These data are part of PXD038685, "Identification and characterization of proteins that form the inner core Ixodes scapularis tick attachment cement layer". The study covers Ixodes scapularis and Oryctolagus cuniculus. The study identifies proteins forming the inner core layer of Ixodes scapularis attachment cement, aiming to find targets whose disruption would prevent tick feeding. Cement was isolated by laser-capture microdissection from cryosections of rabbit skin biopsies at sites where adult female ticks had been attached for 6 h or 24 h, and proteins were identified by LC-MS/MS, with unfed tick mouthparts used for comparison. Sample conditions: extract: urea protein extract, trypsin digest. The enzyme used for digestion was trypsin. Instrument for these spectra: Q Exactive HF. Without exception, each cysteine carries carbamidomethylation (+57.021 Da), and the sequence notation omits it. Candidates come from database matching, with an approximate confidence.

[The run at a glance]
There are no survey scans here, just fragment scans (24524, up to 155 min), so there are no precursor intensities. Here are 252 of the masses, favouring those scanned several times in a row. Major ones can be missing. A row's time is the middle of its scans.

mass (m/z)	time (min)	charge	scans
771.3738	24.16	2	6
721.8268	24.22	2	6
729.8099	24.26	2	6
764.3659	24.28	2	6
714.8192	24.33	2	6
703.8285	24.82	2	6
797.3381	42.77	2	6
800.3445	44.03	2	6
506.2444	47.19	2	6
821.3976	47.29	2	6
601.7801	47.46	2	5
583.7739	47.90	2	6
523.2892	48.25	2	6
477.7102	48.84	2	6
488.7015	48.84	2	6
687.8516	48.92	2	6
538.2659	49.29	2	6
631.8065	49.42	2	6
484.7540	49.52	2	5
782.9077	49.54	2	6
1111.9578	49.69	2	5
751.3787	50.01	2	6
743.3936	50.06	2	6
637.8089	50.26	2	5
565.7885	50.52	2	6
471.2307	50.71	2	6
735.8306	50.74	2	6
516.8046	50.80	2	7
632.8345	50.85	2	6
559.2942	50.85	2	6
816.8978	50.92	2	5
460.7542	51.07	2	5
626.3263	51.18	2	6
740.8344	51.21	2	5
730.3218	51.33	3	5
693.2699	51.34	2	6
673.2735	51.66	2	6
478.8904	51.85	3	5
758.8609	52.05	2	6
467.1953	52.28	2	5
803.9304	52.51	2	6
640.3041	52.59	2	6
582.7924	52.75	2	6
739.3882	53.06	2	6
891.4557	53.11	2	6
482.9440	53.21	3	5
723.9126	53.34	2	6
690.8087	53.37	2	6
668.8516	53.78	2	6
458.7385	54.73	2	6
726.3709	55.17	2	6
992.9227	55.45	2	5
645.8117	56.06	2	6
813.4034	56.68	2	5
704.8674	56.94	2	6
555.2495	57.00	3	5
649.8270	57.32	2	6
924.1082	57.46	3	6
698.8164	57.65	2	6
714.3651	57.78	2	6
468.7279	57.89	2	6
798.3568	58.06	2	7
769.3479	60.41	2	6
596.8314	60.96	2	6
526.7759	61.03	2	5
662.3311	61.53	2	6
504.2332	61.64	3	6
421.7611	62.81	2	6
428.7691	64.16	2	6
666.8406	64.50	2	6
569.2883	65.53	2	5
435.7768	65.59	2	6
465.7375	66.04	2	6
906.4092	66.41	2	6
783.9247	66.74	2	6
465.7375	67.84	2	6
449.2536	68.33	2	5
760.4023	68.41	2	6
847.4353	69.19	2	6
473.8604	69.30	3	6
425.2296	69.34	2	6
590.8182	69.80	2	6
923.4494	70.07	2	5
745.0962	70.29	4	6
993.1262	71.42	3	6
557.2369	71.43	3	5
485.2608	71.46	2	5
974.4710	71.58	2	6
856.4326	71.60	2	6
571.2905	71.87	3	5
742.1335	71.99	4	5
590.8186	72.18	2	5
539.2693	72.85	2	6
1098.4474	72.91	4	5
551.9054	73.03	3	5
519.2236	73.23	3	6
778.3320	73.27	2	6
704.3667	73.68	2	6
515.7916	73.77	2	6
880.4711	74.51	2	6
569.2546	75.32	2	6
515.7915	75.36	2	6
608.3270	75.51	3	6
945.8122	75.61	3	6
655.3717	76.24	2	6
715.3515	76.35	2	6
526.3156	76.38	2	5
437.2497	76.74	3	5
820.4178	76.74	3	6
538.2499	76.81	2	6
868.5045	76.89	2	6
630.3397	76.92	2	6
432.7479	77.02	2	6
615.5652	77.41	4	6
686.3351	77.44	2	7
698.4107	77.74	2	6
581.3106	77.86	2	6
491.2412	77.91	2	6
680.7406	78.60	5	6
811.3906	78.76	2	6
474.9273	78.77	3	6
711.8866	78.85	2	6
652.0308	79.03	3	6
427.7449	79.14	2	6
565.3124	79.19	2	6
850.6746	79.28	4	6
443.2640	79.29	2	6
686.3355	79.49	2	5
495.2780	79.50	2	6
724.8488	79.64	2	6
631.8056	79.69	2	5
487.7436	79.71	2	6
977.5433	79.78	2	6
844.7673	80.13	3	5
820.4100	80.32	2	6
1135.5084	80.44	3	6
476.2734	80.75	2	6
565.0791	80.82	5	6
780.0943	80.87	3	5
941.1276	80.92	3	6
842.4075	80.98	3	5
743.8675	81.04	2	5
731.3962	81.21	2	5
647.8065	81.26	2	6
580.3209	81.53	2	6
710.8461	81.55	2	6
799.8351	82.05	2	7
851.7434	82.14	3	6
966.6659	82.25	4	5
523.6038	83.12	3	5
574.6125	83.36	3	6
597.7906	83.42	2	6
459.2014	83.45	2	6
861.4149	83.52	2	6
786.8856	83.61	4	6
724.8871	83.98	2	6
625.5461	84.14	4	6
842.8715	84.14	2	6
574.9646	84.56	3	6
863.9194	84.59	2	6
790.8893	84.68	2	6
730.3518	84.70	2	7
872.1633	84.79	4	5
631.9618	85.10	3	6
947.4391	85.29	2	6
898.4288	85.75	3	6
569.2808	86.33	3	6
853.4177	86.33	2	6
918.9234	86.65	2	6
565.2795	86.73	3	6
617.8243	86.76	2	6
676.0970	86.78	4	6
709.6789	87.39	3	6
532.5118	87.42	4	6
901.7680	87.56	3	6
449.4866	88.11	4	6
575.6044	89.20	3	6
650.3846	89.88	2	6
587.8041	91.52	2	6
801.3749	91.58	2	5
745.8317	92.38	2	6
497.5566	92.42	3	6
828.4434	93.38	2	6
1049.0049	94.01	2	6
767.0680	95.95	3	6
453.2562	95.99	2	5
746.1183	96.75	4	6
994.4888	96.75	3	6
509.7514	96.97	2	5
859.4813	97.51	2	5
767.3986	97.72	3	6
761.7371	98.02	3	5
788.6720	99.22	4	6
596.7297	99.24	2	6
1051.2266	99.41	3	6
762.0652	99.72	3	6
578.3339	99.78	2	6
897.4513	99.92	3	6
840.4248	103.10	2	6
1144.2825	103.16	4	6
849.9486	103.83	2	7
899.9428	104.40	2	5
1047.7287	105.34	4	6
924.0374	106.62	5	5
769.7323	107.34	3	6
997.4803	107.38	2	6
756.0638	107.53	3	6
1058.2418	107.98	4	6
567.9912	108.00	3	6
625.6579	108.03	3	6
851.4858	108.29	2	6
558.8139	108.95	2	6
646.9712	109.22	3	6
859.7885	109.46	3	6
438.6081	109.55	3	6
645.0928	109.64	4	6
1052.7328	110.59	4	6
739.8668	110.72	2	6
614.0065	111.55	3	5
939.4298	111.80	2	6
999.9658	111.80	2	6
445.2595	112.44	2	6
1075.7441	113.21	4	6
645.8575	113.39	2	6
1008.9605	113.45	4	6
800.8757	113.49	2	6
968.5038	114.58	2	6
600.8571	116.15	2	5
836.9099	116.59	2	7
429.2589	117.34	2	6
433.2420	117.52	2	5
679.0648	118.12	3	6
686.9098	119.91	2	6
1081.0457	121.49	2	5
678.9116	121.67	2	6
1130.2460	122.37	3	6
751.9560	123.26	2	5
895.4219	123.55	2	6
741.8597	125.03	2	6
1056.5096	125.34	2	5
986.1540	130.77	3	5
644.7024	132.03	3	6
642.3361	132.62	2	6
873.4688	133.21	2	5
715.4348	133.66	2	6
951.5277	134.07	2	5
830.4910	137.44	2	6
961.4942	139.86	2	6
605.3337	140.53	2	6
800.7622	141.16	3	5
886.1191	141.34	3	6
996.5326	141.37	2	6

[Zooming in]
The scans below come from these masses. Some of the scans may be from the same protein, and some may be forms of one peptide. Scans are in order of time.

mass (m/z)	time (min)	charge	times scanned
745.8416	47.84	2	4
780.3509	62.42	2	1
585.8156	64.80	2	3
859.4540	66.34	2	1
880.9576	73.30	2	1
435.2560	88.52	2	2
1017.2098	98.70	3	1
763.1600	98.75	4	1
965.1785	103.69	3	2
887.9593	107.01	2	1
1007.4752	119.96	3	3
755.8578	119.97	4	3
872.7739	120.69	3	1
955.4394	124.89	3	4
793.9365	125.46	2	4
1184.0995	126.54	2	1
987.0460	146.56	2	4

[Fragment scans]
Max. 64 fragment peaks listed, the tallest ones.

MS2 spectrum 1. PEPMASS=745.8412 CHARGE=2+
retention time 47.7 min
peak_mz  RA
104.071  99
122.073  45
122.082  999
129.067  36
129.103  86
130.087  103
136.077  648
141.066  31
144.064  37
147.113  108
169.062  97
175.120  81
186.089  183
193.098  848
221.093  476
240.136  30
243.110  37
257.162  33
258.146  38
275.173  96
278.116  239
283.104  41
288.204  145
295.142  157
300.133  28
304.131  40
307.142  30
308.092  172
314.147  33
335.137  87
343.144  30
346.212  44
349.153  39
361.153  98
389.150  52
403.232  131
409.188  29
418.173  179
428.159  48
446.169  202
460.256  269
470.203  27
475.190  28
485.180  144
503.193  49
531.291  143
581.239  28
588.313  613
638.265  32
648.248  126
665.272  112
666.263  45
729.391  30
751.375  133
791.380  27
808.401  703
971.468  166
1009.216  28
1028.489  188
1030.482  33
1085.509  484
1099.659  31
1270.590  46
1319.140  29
Fragment annotation: 147.113 = y1; 275.173 = y2; 346.212 = y3; 403.232 = y4; 460.256 = y5; 531.291 = y6; 588.313 = y7; 751.375 = y8; 808.401 = y9; 971.468 = y10; 1028.489 = y11; 1085.509 = y12; 1270.590 = y14; 221.093 = b2; 278.116 = b3; 129.103 = y1-18; 130.087 = y1-17; 257.162 = y2-18; 258.146 = y2-17; 791.380 = y9-17; 389.150 = b4-17; 446.169 = b5-17; 503.193 = b6-17; 665.272 = b7-18; 666.263 = b7-17; 193.098 = a2; 129.067 = int GA; 186.089 = int GQ; 243.110 = int GQG; 300.133 = int GQGG; 314.147 = int GGAQ; 335.137 = int GGYG; 349.153 = int YGQ; 136.077 = Imm-Y
Peptide: GYGQGGYGYGAGGAQK, 0.99

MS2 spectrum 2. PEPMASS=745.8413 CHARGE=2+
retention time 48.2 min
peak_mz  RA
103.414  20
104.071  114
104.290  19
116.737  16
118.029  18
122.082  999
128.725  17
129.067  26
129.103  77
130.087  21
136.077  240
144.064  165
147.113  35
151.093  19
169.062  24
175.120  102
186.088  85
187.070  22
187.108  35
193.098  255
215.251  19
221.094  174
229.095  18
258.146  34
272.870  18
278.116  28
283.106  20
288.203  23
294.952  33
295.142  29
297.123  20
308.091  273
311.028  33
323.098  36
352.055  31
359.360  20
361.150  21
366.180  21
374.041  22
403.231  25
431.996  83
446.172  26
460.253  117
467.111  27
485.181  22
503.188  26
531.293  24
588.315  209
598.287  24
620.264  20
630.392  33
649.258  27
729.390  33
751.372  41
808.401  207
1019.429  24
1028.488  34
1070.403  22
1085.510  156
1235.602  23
The same precursor as scan 1. The peaks in common include that scan's y1, y4, y5, y6, y7, y9, y11 and y12.
Fragment annotation: 147.113 = y1; 403.231 = y4; 460.253 = y5; 531.293 = y6; 588.315 = y7; 808.401 = y9; 1028.488 = y11; 1085.510 = y12; 221.094 = b2; 278.116 = b3; 129.103 = y1-18; 130.087 = y1-17; 258.146 = y2-17; 446.172 = b5-17; 503.188 = b6-17; 193.098 = a2; 186.088 = int GAG; 136.077 = Imm-Y
Peptide: GYGQGGYGYGAGGAQK, 0.99

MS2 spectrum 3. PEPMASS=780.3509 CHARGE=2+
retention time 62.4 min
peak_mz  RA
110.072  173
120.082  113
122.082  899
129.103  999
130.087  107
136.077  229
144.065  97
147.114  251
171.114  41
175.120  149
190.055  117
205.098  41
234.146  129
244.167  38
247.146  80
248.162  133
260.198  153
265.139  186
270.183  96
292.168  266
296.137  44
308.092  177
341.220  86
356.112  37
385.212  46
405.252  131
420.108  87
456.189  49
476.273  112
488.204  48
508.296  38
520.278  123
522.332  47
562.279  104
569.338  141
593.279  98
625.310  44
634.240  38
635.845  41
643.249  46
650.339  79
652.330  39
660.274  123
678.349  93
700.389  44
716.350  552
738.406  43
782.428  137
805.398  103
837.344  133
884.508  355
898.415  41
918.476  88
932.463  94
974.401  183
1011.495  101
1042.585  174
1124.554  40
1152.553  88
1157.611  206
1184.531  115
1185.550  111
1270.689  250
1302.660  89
Fragment annotation: 175.120 = y1; 562.279 = y4; 837.344 = y6; 974.401 = y7; 1184.531 = y9; 205.098 = b2; 660.274 = y5-17; 456.189 = b5-17; 110.072 = Imm-H; 120.082 = Imm-F
Peptide: FGGNPLHCDCNLR, 0.90

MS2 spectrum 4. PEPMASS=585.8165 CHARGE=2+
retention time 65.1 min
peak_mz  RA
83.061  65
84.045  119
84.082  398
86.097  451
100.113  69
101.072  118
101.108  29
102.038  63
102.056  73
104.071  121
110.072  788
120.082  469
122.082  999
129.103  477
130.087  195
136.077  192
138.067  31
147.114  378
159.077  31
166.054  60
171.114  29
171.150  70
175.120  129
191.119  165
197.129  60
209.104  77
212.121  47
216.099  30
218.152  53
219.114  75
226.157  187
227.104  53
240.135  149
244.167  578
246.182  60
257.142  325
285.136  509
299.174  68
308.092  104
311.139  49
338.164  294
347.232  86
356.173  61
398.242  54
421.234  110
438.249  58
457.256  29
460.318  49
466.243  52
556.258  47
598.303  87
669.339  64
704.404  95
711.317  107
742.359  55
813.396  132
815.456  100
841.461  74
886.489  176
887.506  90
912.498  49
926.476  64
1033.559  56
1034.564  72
Fragment annotation: 147.114 = y1; 246.182 = y2; 347.232 = y3; 460.318 = y4; 815.456 = y7; 886.489 = y8; 1033.559 = y9; 285.136 = b2; 356.173 = b3; 711.317 = b6; 129.103 = y1-18; 130.087 = y1-17; 338.164 = b3-18; 257.142 = a2; 191.119 = int FA-28; 219.114 = int FA; 227.104 = int PE; 84.045 = Imm-E-18; 84.082 = Imm-K-17; 86.097 = Imm-L/I; 101.108 = Imm-K; 102.056 = Imm-E; 110.072 = Imm-H; 120.082 = Imm-F; 1034.564 = y9 M+1
Peptide: HFAPEEITVK, 0.99
Probably co-isolated: ASVAHFEALPK/2 at m/z 585.32, with 159.077 = b2; 244.167 = y2; 466.243 = b5; 704.404 = y6; 742.359 = b7; 813.396 = b8; 841.461 = y7; 912.498 = y8; 926.476 = b9

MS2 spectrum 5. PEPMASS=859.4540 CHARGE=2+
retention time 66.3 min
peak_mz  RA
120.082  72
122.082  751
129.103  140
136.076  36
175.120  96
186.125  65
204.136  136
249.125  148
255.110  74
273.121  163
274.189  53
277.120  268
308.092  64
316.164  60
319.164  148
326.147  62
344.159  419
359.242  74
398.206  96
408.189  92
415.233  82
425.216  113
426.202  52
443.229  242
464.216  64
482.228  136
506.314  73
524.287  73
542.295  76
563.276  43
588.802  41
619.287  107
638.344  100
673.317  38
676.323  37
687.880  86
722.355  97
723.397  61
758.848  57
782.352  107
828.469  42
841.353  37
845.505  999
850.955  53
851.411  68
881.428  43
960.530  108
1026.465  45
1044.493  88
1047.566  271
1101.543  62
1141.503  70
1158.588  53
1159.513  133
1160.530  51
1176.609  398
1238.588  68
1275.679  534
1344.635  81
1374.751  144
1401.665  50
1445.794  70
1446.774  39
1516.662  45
Fragment annotation: 175.120 = y1; 359.242 = y3; 506.314 = y4; 845.505 = y7; 960.530 = y8; 1047.566 = y9; 524.287 = y9^2; 1176.609 = y10; 1275.679 = y11; 638.344 = y11^2; 1374.751 = y12; 687.880 = y12^2; 1445.794 = y13; 723.397 = y13^2; 273.121 = b3; 344.159 = b4; 443.229 = b5; 542.295 = b6; 1158.588 = y10-18; 255.110 = b3-18; 326.147 = b4-18; 425.216 = b5-18; 426.202 = b5-17; 316.164 = a4; 415.233 = a5; 120.082 = Imm-F
Peptide: GSQAVVESDPNKFALR, 0.99

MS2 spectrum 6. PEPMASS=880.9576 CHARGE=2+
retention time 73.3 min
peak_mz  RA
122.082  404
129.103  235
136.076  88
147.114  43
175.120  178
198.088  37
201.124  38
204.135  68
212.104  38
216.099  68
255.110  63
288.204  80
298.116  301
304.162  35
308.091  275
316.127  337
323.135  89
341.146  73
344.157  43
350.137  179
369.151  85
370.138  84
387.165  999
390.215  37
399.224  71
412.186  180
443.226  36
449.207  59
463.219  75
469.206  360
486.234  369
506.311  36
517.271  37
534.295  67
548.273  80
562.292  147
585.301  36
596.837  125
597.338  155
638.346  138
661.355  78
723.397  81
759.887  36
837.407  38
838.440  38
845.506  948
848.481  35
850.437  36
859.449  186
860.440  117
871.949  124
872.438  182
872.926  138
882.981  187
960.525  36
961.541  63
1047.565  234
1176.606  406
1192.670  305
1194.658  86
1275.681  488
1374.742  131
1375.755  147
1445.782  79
Relative to scan 5, the neutral mass is about 43.01 Da heavier. Shared peaks include that scan's y8, y9, y10, y11, y11^2, y12, y13 and y13^2. Moved by the same mass: scan 5's b3 to 316.127, b4 to 387.165, b5 to 486.234, b6 to 585.301.
Fragment annotation: 175.120 = y1; 288.204 = y2; 506.311 = y4; 845.506 = y7; 960.525 = y8; 1047.565 = y9; 1176.606 = y10; 1275.681 = y11; 638.346 = y11^2; 1374.742 = y12; 1445.782 = y13; 723.397 = y13^2; 316.127 = b3; 387.165 = b4; 486.234 = b5; 585.301 = b6; 298.116 = b3-18; 369.151 = b4-18; 370.138 = b4-17; 469.206 = b5-17; 871.949 = precursor-18^2; 872.438 = precursor-17^2; 198.088 = int SQ-18; 212.104 = int PN; 216.099 = int SQ; 390.215 = int NKF; 399.224 = int AVVE; 1375.755 = y12 M+1
Peptide: (+43.01)-GSQAVVESDPNKFALR, 0.65

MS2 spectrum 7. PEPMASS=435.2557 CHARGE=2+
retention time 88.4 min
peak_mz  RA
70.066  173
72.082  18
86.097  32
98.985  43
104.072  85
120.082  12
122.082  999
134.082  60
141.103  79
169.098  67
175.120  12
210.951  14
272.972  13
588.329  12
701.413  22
Fragment annotation: 175.120 = y1; 588.329 = y4; 701.413 = y5; 169.098 = b2; 141.103 = a2; 70.066 = Imm-P; 86.097 = Imm-L/I
Peptide: PALNLWR, 0.70

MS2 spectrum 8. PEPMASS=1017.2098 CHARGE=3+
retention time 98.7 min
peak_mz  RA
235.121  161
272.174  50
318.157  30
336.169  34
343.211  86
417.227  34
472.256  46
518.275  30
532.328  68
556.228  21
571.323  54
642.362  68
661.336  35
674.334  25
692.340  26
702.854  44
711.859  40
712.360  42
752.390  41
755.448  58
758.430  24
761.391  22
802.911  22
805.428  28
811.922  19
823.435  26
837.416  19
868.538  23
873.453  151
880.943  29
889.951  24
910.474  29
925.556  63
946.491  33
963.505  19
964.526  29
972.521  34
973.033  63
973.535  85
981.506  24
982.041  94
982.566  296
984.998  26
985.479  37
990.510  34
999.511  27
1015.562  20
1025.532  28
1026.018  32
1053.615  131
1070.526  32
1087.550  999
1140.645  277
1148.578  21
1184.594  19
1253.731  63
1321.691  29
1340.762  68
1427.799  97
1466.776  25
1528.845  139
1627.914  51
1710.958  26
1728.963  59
Fragment annotation: 272.174 = y2; 343.211 = y3; 472.256 = y4; 571.323 = y5; 642.362 = y6; 755.448 = y7; 868.538 = y8; 925.556 = y9; 1053.615 = y11; 1140.645 = y12; 1253.731 = y13; 1340.762 = y14; 1427.799 = y15; 1528.845 = y16; 1627.914 = y17; 1728.963 = y18; 982.041 = y20^2; 532.328 = b4; 758.430 = b6; 873.453 = b7; 972.521 = b8; 1087.550 = b9; 1184.594 = b10; 661.336 = b11^2; 711.859 = b12^2; 761.391 = b13^2; 811.922 = b14^2; 1710.958 = y18-18; 973.033 = y20-18^2; 973.535 = y20-17^2; 1070.526 = b9-17; 702.854 = b12-18^2; 752.390 = b13-18^2; 802.911 = b14-18^2; 889.951 = b16-18^2; 946.491 = b17-18^2; 1025.532 = b19-18^2; 1026.018 = b19-17^2; 235.121 = int PH; 318.157 = int PHT-18; 336.169 = int PHT; 556.228 = int PEDVD; 712.360 = b12^2 M+1
Peptide: RYVLPEDVDPHTVTSSLSAGGLLAVEAPR, 0.99

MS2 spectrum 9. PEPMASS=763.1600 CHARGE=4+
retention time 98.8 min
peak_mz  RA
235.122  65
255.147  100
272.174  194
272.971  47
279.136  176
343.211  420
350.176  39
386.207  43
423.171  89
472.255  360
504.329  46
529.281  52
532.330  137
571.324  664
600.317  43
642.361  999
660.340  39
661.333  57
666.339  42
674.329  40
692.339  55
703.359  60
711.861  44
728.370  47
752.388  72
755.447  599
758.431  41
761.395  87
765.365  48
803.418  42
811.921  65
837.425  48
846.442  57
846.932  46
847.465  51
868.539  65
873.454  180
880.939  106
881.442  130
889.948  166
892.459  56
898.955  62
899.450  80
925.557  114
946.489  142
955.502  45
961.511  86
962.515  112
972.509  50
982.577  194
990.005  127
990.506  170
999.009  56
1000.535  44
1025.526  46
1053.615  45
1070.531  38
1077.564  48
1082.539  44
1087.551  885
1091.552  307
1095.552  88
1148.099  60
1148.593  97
Same neutral mass as scan 8, at another charge and at about the same time. Shared peaks include that scan's y3, y4, y5, y6, y7, y8, y9 and y11.
Fragment annotation: 272.174 = y2; 343.211 = y3; 472.255 = y4; 571.324 = y5; 642.361 = y6; 755.447 = y7; 868.539 = y8; 925.557 = y9; 982.577 = y10; 1053.615 = y11; 532.330 = b4; 758.431 = b6; 873.454 = b7; 1087.551 = b9; 661.333 = b11^2; 711.861 = b12^2; 761.395 = b13^2; 811.921 = b14^2; 898.955 = b16^2; 955.502 = b17^2; 999.009 = b18^2; 666.339 = b18^3; 1091.552 = b21^2; 1148.099 = b22^2; 803.418 = b23^3; 255.147 = y2-17; 1070.531 = b9-17; 752.388 = b13-18^2; 846.932 = b15-17^2; 889.948 = b16-18^2; 946.489 = b17-18^2; 990.005 = b18-18^2; 990.506 = b18-17^2; 1025.526 = b19-18^2; 1082.539 = b21-18^2; 235.122 = int PH; 899.450 = b16^2 M+1; 1148.593 = b22^2 M+1
Peptide: RYVLPEDVDPHTVTSSLSAGGLLAVEAPR, 0.99

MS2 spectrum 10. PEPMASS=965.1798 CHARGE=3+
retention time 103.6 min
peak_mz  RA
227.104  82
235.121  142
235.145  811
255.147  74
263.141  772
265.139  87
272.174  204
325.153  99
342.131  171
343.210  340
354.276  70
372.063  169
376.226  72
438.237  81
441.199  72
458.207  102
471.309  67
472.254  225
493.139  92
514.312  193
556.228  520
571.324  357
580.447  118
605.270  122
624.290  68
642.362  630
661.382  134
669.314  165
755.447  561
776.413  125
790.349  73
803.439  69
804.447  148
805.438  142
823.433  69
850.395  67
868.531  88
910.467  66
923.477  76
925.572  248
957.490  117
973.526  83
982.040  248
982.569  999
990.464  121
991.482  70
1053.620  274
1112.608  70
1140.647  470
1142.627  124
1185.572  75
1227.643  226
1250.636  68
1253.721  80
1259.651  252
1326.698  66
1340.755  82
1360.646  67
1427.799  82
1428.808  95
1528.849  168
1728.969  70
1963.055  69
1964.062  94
Compared with scan 8, this peptide measures about 156.09 Da lighter. Recurring here: scan 8's y11, y12, y13, y14, y15, y16, y18 and y20^2.
Fragment annotation: 272.174 = y2; 343.210 = y3; 472.254 = y4; 571.324 = y5; 642.362 = y6; 755.447 = y7; 868.531 = y8; 982.569 = y10; 1053.620 = y11; 1140.647 = y12; 1253.721 = y13; 1340.755 = y14; 1427.799 = y15; 1528.849 = y16; 1728.969 = y18; 1963.055 = y20; 982.040 = y20^2; 1259.651 = y25^2; 263.141 = b2; 376.226 = b3; 255.147 = y2-17; 973.526 = y20-17^2; 1250.636 = y25-18^2; 235.145 = a2; 227.104 = int PE; 235.121 = int PH; 342.131 = int PED; 441.199 = int PEDV; 556.228 = int PEDVD; 1428.808 = y15 M+1; 1964.062 = y20 M+1
Peptide: YVLPEDVDPHTVTSSLSAGGLLAVEAPR, 0.99

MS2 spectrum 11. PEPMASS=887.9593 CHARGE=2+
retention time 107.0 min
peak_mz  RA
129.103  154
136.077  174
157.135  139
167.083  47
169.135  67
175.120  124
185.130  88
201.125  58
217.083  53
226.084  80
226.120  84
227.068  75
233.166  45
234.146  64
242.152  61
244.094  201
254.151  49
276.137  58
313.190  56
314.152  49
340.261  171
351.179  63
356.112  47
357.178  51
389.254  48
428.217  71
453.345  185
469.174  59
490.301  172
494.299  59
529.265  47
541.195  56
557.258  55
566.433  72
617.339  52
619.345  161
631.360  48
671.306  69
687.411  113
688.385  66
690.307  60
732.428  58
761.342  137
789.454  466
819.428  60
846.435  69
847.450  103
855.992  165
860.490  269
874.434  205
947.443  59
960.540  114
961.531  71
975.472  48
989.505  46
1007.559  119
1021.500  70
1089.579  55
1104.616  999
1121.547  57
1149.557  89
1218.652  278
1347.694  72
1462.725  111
Fragment annotation: 175.120 = y1; 389.254 = y3; 490.301 = y4; 619.345 = y5; 732.428 = y6; 789.454 = y7; 860.490 = y8; 1007.559 = y9; 1104.616 = y10; 1218.652 = y11; 1347.694 = y12; 1462.725 = y13; 185.130 = b2; 313.190 = b3; 428.217 = b4; 557.258 = b5; 671.306 = b6; 157.135 = a2; 529.265 = a5; 242.152 = int LQ; 244.094 = int QD; 276.137 = int FAG; 357.178 = int LQD
Peptide: ALQDENPFAGLETTLR, 0.99

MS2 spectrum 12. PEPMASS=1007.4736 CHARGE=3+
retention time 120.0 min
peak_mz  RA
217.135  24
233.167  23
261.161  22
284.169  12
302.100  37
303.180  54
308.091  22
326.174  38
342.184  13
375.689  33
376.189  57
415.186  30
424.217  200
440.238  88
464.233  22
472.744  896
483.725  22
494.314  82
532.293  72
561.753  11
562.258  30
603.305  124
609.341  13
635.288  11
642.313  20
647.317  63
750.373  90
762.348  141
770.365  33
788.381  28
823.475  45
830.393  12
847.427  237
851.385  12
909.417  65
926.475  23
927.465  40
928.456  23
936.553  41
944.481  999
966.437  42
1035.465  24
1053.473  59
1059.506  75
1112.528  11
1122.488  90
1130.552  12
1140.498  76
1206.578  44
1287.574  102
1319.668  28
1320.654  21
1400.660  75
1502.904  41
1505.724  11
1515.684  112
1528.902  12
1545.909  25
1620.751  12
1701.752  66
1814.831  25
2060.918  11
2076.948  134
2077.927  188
Fragment annotation: 303.180 = y2; 440.238 = y3; 603.305 = y4; 750.373 = y5; 375.689 = y5^2; 847.427 = y6; 424.217 = y6^2; 944.481 = y7; 472.744 = y7^2; 1059.506 = y8; 1206.578 = y9; 1319.668 = y10; 1505.724 = y12; 1620.751 = y13; 532.293 = b4; 647.317 = b5; 762.348 = b6; 909.417 = b7; 966.437 = b8; 483.725 = b8^2; 1053.473 = b9; 1140.498 = b10; 1287.574 = b11; 1400.660 = b12; 1515.684 = b13; 1701.752 = b15; 851.385 = b15^2; 1814.831 = b16; 2076.948 = b18; 830.393 = y6-17; 464.233 = y7-17^2; 1035.465 = b9-18; 1122.488 = b10-18; 561.753 = b10-18^2; 635.288 = b11-18^2; 233.167 = int LF-28; 261.161 = int LF; 302.100 = int DGE; 342.184 = int PPF; 376.189 = int LFD; 415.186 = int LDGE; 642.313 = int PPFYH; 770.365 = int PPFYHQ
Peptide: RLFDDDFGSSFLDGELFDPPFYHQR, 0.99

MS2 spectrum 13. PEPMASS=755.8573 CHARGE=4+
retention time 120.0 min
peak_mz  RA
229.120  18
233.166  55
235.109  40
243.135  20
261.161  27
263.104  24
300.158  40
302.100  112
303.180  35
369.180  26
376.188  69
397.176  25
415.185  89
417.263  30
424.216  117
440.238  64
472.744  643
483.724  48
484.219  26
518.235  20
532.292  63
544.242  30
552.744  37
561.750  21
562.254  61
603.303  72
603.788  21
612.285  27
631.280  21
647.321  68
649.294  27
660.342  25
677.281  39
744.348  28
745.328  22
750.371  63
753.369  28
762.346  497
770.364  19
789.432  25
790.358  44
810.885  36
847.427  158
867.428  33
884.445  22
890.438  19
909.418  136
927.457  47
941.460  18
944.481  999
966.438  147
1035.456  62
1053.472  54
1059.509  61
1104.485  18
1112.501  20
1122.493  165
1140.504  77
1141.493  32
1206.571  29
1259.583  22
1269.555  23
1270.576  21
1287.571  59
Same neutral mass as scan 12, in a different charge state and at about the same time. The peaks in common include that scan's y4, y5, y6, y6^2, y7, y7^2, y8 and y9.
Fragment annotation: 303.180 = y2; 440.238 = y3; 603.303 = y4; 750.371 = y5; 847.427 = y6; 424.216 = y6^2; 944.481 = y7; 472.744 = y7^2; 1059.509 = y8; 1206.571 = y9; 603.788 = y9^2; 660.342 = y10^2; 753.369 = y12^2; 810.885 = y13^2; 867.428 = y14^2; 417.263 = b3; 532.292 = b4; 647.321 = b5; 762.346 = b6; 909.418 = b7; 966.438 = b8; 483.724 = b8^2; 1053.472 = b9; 1140.504 = b10; 1287.571 = b11; 927.457 = y7-17; 745.328 = b6-17; 1035.456 = b9-18; 518.235 = b9-18^2; 1122.493 = b10-18; 561.750 = b10-18^2; 1269.555 = b11-18; 1259.583 = a11; 229.120 = int LD; 233.166 = int LF-28; 235.109 = int SF; 243.135 = int EL; 261.161 = int LF; 263.104 = int FD; 300.158 = int GEL; 302.100 = int DGE; 376.188 = int LFD; 415.185 = int LDGE; 770.364 = int PPFYHQ
Peptide: RLFDDDFGSSFLDGELFDPPFYHQR, 0.99

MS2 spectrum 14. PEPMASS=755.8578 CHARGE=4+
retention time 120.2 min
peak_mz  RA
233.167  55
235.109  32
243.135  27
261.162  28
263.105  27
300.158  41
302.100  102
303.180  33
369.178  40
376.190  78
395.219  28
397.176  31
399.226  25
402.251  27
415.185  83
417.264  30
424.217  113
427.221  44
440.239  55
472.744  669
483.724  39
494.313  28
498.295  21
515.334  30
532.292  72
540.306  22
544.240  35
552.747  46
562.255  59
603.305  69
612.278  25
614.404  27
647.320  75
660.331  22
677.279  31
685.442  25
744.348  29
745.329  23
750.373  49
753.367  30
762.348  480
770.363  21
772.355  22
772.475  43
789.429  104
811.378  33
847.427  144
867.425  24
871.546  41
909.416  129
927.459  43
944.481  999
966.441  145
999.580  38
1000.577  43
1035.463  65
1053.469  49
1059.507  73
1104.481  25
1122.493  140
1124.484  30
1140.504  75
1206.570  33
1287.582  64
The same precursor as scan 13 and at about the same time. The peaks in common include that scan's y6^2, y7, y7^2, y8, y9, y10^2, y12^2 and y14^2.
Fragment annotation: 303.180 = y2; 440.239 = y3; 603.305 = y4; 750.373 = y5; 847.427 = y6; 424.217 = y6^2; 944.481 = y7; 472.744 = y7^2; 1059.507 = y8; 1206.570 = y9; 660.331 = y10^2; 753.367 = y12^2; 867.425 = y14^2; 417.264 = b3; 532.292 = b4; 647.320 = b5; 762.348 = b6; 909.416 = b7; 966.441 = b8; 483.724 = b8^2; 1053.469 = b9; 1140.504 = b10; 1287.582 = b11; 927.459 = y7-17; 1035.463 = b9-18; 1122.493 = b10-18; 233.167 = int LF-28; 235.109 = int SF; 243.135 = int EL; 261.162 = int LF; 263.105 = int FD; 300.158 = int GEL; 302.100 = int DGE; 376.190 = int LFD; 415.185 = int LDGE; 770.363 = int PPFYHQ
Peptide: RLFDDDFGSSFLDGELFDPPFYHQR, 0.99

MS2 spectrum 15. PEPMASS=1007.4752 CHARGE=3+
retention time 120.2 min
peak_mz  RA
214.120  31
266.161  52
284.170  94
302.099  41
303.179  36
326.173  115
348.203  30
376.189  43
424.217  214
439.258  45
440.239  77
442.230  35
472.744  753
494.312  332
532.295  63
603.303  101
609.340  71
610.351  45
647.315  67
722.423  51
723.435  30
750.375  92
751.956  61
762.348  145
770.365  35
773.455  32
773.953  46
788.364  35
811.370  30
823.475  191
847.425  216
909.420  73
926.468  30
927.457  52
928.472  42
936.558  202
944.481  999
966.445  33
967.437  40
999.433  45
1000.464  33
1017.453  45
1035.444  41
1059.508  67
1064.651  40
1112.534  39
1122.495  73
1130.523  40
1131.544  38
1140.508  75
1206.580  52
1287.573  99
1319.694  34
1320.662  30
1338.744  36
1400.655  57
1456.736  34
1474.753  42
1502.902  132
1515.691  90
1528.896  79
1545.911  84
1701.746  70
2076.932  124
Same neutral mass as scan 14, in a different charge state and at about the same time. Shared peaks include that scan's y4, y5, y6, y6^2, y7, y7^2, y8 and y9.
Fragment annotation: 303.179 = y2; 440.239 = y3; 603.303 = y4; 750.375 = y5; 847.425 = y6; 424.217 = y6^2; 944.481 = y7; 472.744 = y7^2; 1059.508 = y8; 1206.580 = y9; 532.295 = b4; 647.315 = b5; 762.348 = b6; 909.420 = b7; 966.445 = b8; 1140.508 = b10; 1287.573 = b11; 1400.655 = b12; 1515.691 = b13; 1701.746 = b15; 2076.932 = b18; 927.457 = y7-17; 1122.495 = b10-18; 302.099 = int DGE; 376.189 = int LFD; 770.365 = int PPFYHQ
Peptide: RLFDDDFGSSFLDGELFDPPFYHQR, 0.99

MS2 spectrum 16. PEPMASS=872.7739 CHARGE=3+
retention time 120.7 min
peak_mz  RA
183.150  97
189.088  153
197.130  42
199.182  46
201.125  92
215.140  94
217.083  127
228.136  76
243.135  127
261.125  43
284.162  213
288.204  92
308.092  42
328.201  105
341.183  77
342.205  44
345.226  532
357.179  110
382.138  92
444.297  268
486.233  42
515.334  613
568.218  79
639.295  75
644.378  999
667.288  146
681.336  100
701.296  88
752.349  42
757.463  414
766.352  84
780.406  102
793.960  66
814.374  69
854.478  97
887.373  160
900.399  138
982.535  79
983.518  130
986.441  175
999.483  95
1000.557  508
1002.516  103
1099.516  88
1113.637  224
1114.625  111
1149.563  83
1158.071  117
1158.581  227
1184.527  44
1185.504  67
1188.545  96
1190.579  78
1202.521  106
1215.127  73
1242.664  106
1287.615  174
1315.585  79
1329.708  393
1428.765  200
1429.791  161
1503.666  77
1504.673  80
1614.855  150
Fragment annotation: 288.204 = y2; 345.226 = y3; 444.297 = y4; 515.334 = y5; 644.378 = y6; 757.463 = y7; 1000.557 = y9; 1113.637 = y10; 1242.664 = y11; 1329.708 = y12; 1428.765 = y13; 1614.855 = y14; 1158.071 = y20^2; 189.088 = b2; 1188.545 = b10; 1287.615 = b11; 1503.666 = b13; 752.349 = b13^2; 328.201 = y3-17; 854.478 = y8-17; 982.535 = y9-18; 983.518 = y9-17; 1149.563 = y20-17^2; 284.162 = b3-18; 341.183 = b4-18; 197.130 = int TI-18; 215.140 = int TI; 217.083 = int SE; 228.136 = int NL; 243.135 = int EL; 357.179 = int LEN; 382.138 = int DEH; 568.218 = int DEHW; 1158.581 = y20^2 M+1; 1504.673 = b13 M+1
Peptide: STIGYVDEHWVSELENLEAVGIR, 0.99

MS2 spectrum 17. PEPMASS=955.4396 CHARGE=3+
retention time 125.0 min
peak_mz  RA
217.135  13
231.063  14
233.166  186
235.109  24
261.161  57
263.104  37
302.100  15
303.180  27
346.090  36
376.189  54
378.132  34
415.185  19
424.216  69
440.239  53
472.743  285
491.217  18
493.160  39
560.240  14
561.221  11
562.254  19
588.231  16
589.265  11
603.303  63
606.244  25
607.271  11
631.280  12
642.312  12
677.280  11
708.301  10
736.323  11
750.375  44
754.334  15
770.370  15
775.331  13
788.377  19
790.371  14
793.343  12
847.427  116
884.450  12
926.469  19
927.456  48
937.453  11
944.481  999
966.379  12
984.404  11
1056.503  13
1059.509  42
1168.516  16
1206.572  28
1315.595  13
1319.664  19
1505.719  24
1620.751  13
Against scan 12, the neutral mass is about 156.10 Da lighter. The peaks in common include that scan's y6^2, y7, y7^2, y8, y9, y10, y12 and y13. Shifted by that mass: scan 12's b4 to 376.189 (b3 here), b5 to 491.217 (b4 here), b6 to 606.244 (b5 here), b10 to 984.404 (b9 here).
Fragment annotation: 303.180 = y2; 440.239 = y3; 603.303 = y4; 750.375 = y5; 847.427 = y6; 424.216 = y6^2; 944.481 = y7; 472.743 = y7^2; 1059.509 = y8; 1206.572 = y9; 1319.664 = y10; 1505.719 = y12; 1620.751 = y13; 1056.503 = y18^2; 261.161 = b2; 376.189 = b3; 491.217 = b4; 606.244 = b5; 984.404 = b9; 927.456 = y7-17; 588.231 = b5-18; 233.166 = a2; 231.063 = int DD; 235.109 = int SF; 263.104 = int FD; 302.100 = int DGE; 346.090 = int DDD; 378.132 = int FDD; 415.185 = int LDGE; 493.160 = int FDDD; 642.312 = int PPFYH; 770.370 = int PPFYHQ
Peptide: LFDDDFGSSFLDGELFDPPFYHQR, 0.99

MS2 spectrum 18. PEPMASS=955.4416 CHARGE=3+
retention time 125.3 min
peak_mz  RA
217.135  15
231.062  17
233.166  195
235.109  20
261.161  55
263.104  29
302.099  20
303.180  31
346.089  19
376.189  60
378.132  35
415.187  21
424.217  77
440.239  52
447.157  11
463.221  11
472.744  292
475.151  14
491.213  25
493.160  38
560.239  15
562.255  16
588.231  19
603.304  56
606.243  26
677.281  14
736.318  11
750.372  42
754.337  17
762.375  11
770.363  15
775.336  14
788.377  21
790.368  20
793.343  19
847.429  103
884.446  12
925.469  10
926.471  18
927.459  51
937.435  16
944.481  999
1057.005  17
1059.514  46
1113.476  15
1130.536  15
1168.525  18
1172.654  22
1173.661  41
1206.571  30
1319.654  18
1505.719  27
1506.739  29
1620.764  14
Same precursor as scan 17 and at about the same time. The peaks in common include that scan's y6^2, y7, y7^2, y8, y9, y10, y12 and y13.
Fragment annotation: 303.180 = y2; 440.239 = y3; 603.304 = y4; 750.372 = y5; 847.429 = y6; 424.217 = y6^2; 944.481 = y7; 472.744 = y7^2; 1059.514 = y8; 1206.571 = y9; 1319.654 = y10; 1505.719 = y12; 1620.764 = y13; 261.161 = b2; 376.189 = b3; 491.213 = b4; 606.243 = b5; 927.459 = y7-17; 588.231 = b5-18; 233.166 = a2; 463.221 = a4; 231.062 = int DD; 235.109 = int SF; 263.104 = int FD; 302.099 = int DGE; 346.089 = int DDD; 378.132 = int FDD; 415.187 = int LDGE; 493.160 = int FDDD; 770.363 = int PPFYHQ
Peptide: LFDDDFGSSFLDGELFDPPFYHQR, 0.99

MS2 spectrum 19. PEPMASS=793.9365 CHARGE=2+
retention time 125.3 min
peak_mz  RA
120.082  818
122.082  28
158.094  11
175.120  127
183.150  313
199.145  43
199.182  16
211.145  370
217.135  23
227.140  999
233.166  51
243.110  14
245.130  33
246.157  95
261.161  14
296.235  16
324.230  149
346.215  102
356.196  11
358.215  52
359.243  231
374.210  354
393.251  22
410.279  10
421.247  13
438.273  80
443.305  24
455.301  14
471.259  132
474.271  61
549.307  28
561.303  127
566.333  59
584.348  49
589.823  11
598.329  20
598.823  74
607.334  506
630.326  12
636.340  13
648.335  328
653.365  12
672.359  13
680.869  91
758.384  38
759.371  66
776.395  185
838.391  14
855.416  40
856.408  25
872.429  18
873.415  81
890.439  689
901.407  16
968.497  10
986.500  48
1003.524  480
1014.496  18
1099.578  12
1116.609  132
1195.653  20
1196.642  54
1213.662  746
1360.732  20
Fragment annotation: 175.120 = y1; 246.157 = y2; 359.243 = y3; 474.271 = y4; 561.303 = y5; 648.335 = y6; 776.395 = y7; 890.439 = y8; 1003.524 = y9; 1116.609 = y10; 1213.662 = y11; 607.334 = y11^2; 1360.732 = y12; 680.869 = y12^2; 227.140 = b2; 374.210 = b3; 471.259 = b4; 584.348 = b5; 158.094 = y1-17; 630.326 = y6-18; 758.384 = y7-18; 759.371 = y7-17; 872.429 = y8-18; 873.415 = y8-17; 986.500 = y9-17; 1099.578 = y10-17; 1195.653 = y11-18; 1196.642 = y11-17; 598.329 = y11-18^2; 598.823 = y11-17^2; 672.359 = y12-17^2; 356.196 = b3-18; 566.333 = b5-18; 199.145 = a2; 346.215 = a3; 183.150 = int PL-28; 211.145 = int PL; 217.135 = int FP-28; 233.166 = int LF-28; 243.110 = int NQ; 245.130 = int FP; 261.161 = int LF; 324.230 = int PLL; 358.215 = int LFP; 438.273 = int PLLN; 653.365 = int PLLNQS; 120.082 = Imm-F
Peptide: (+42.01)-ALFPLLNQSSDLAR, 0.99

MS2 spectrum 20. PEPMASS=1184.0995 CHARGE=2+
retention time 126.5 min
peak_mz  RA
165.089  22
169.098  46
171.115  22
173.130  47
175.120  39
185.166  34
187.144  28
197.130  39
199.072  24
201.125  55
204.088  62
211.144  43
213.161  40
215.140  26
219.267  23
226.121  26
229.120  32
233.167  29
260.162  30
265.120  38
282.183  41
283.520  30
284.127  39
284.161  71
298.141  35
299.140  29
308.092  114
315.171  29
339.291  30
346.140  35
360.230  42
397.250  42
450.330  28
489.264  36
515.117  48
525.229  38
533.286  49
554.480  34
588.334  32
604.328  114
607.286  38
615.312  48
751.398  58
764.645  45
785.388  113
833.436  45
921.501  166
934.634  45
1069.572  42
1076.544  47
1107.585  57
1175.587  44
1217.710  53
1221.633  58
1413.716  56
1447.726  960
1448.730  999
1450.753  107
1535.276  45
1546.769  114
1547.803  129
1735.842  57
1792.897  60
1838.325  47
Fragment annotation: 175.120 = y1; 533.286 = y4; 604.328 = y5; 751.398 = y6; 921.501 = y8; 1107.585 = y9; 1221.633 = y10; 1447.726 = y12; 213.161 = b2; 360.230 = b3; 615.312 = b6-18; 185.166 = a2; 1175.587 = precursor-17^2; 1448.730 = y12 M+1
Peptide: VIFSEGSTVPENWGLFANMLR, 0.99

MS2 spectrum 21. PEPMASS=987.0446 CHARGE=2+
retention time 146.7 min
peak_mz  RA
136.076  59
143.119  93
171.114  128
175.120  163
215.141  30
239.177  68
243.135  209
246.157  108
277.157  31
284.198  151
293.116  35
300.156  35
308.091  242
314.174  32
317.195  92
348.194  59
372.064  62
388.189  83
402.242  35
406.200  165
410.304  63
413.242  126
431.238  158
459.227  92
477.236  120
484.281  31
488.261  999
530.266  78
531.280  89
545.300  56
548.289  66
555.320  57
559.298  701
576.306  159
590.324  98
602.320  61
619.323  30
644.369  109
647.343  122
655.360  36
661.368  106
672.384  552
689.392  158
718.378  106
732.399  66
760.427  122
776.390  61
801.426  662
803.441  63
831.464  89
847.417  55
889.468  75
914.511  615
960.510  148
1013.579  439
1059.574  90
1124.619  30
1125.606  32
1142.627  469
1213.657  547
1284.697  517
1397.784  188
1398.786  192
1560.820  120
Fragment annotation: no ion series assigned
Peptide: unidentified

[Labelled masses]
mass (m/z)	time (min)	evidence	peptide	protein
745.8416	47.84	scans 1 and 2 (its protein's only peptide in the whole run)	GYGQGGYGYGAGGAQK	Secreted protein, putative (B7PSL0) (rests on one peptide)
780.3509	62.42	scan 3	FGGNPLHCDCNLR	Putative conserved secreted protein (A0A4D5RS57)
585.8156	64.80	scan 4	HFAPEEITVK	Putative heat shock-related protein (A0A4D5RHE1)
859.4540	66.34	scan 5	GSQAVVESDPNKFALR	Putative heat shock-related protein (A0A4D5RHE1)
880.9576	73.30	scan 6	(+43.01)-GSQAVVESDPNKFALR (uncertain)	Putative heat shock-related protein (A0A4D5RHE1), if the peptide is right
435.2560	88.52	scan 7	PALNLWR (uncertain)	Putative conserved secreted protein (A0A4D5RS57), if the peptide is right
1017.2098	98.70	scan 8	RYVLPEDVDPHTVTSSLSAGGLLAVEAPR	Putative heat shock-related protein (A0A4D5RHE1)
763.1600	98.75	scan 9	RYVLPEDVDPHTVTSSLSAGGLLAVEAPR	Putative heat shock-related protein (A0A4D5RHE1)
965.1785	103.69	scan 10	YVLPEDVDPHTVTSSLSAGGLLAVEAPR	Putative heat shock-related protein (A0A4D5RHE1)
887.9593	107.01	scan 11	ALQDENPFAGLETTLR	Putative conserved secreted protein (A0A4D5RS57)
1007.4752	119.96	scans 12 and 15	RLFDDDFGSSFLDGELFDPPFYHQR	Putative heat shock-related protein (A0A4D5RHE1)
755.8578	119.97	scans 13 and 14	RLFDDDFGSSFLDGELFDPPFYHQR	Putative heat shock-related protein (A0A4D5RHE1)
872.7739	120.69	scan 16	STIGYVDEHWVSELENLEAVGIR	Putative conserved secreted protein (A0A4D5RS57)
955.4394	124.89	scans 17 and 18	LFDDDFGSSFLDGELFDPPFYHQR	Putative heat shock-related protein (A0A4D5RHE1)
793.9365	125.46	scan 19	(+42.01)-ALFPLLNQSSDLAR	Putative heat shock-related protein (A0A4D5RHE1)
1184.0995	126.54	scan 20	VIFSEGSTVPENWGLFANMLR	Putative conserved secreted protein (A0A4D5RS57)
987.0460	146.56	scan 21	not assigned	-

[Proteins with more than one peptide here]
- Scans 3, 11, 16 and 20: 4 peptides of Putative conserved secreted protein (A0A4D5RS57). These scans cover residues 95-110, 112-132, 165-187 and 261-273 of its 314 residues. Scan 7 may belong here too.
- Scans 4, 5, 8, 9, 10, 12, 13, 14, 15, 17, 18 and 19: 7 peptides of Putative heat shock-related protein (A0A4D5RHE1). These scans cover residues 28-66, 91-106, 111-120 and 150-178 of its 207 residues. Scan 6 may belong here too.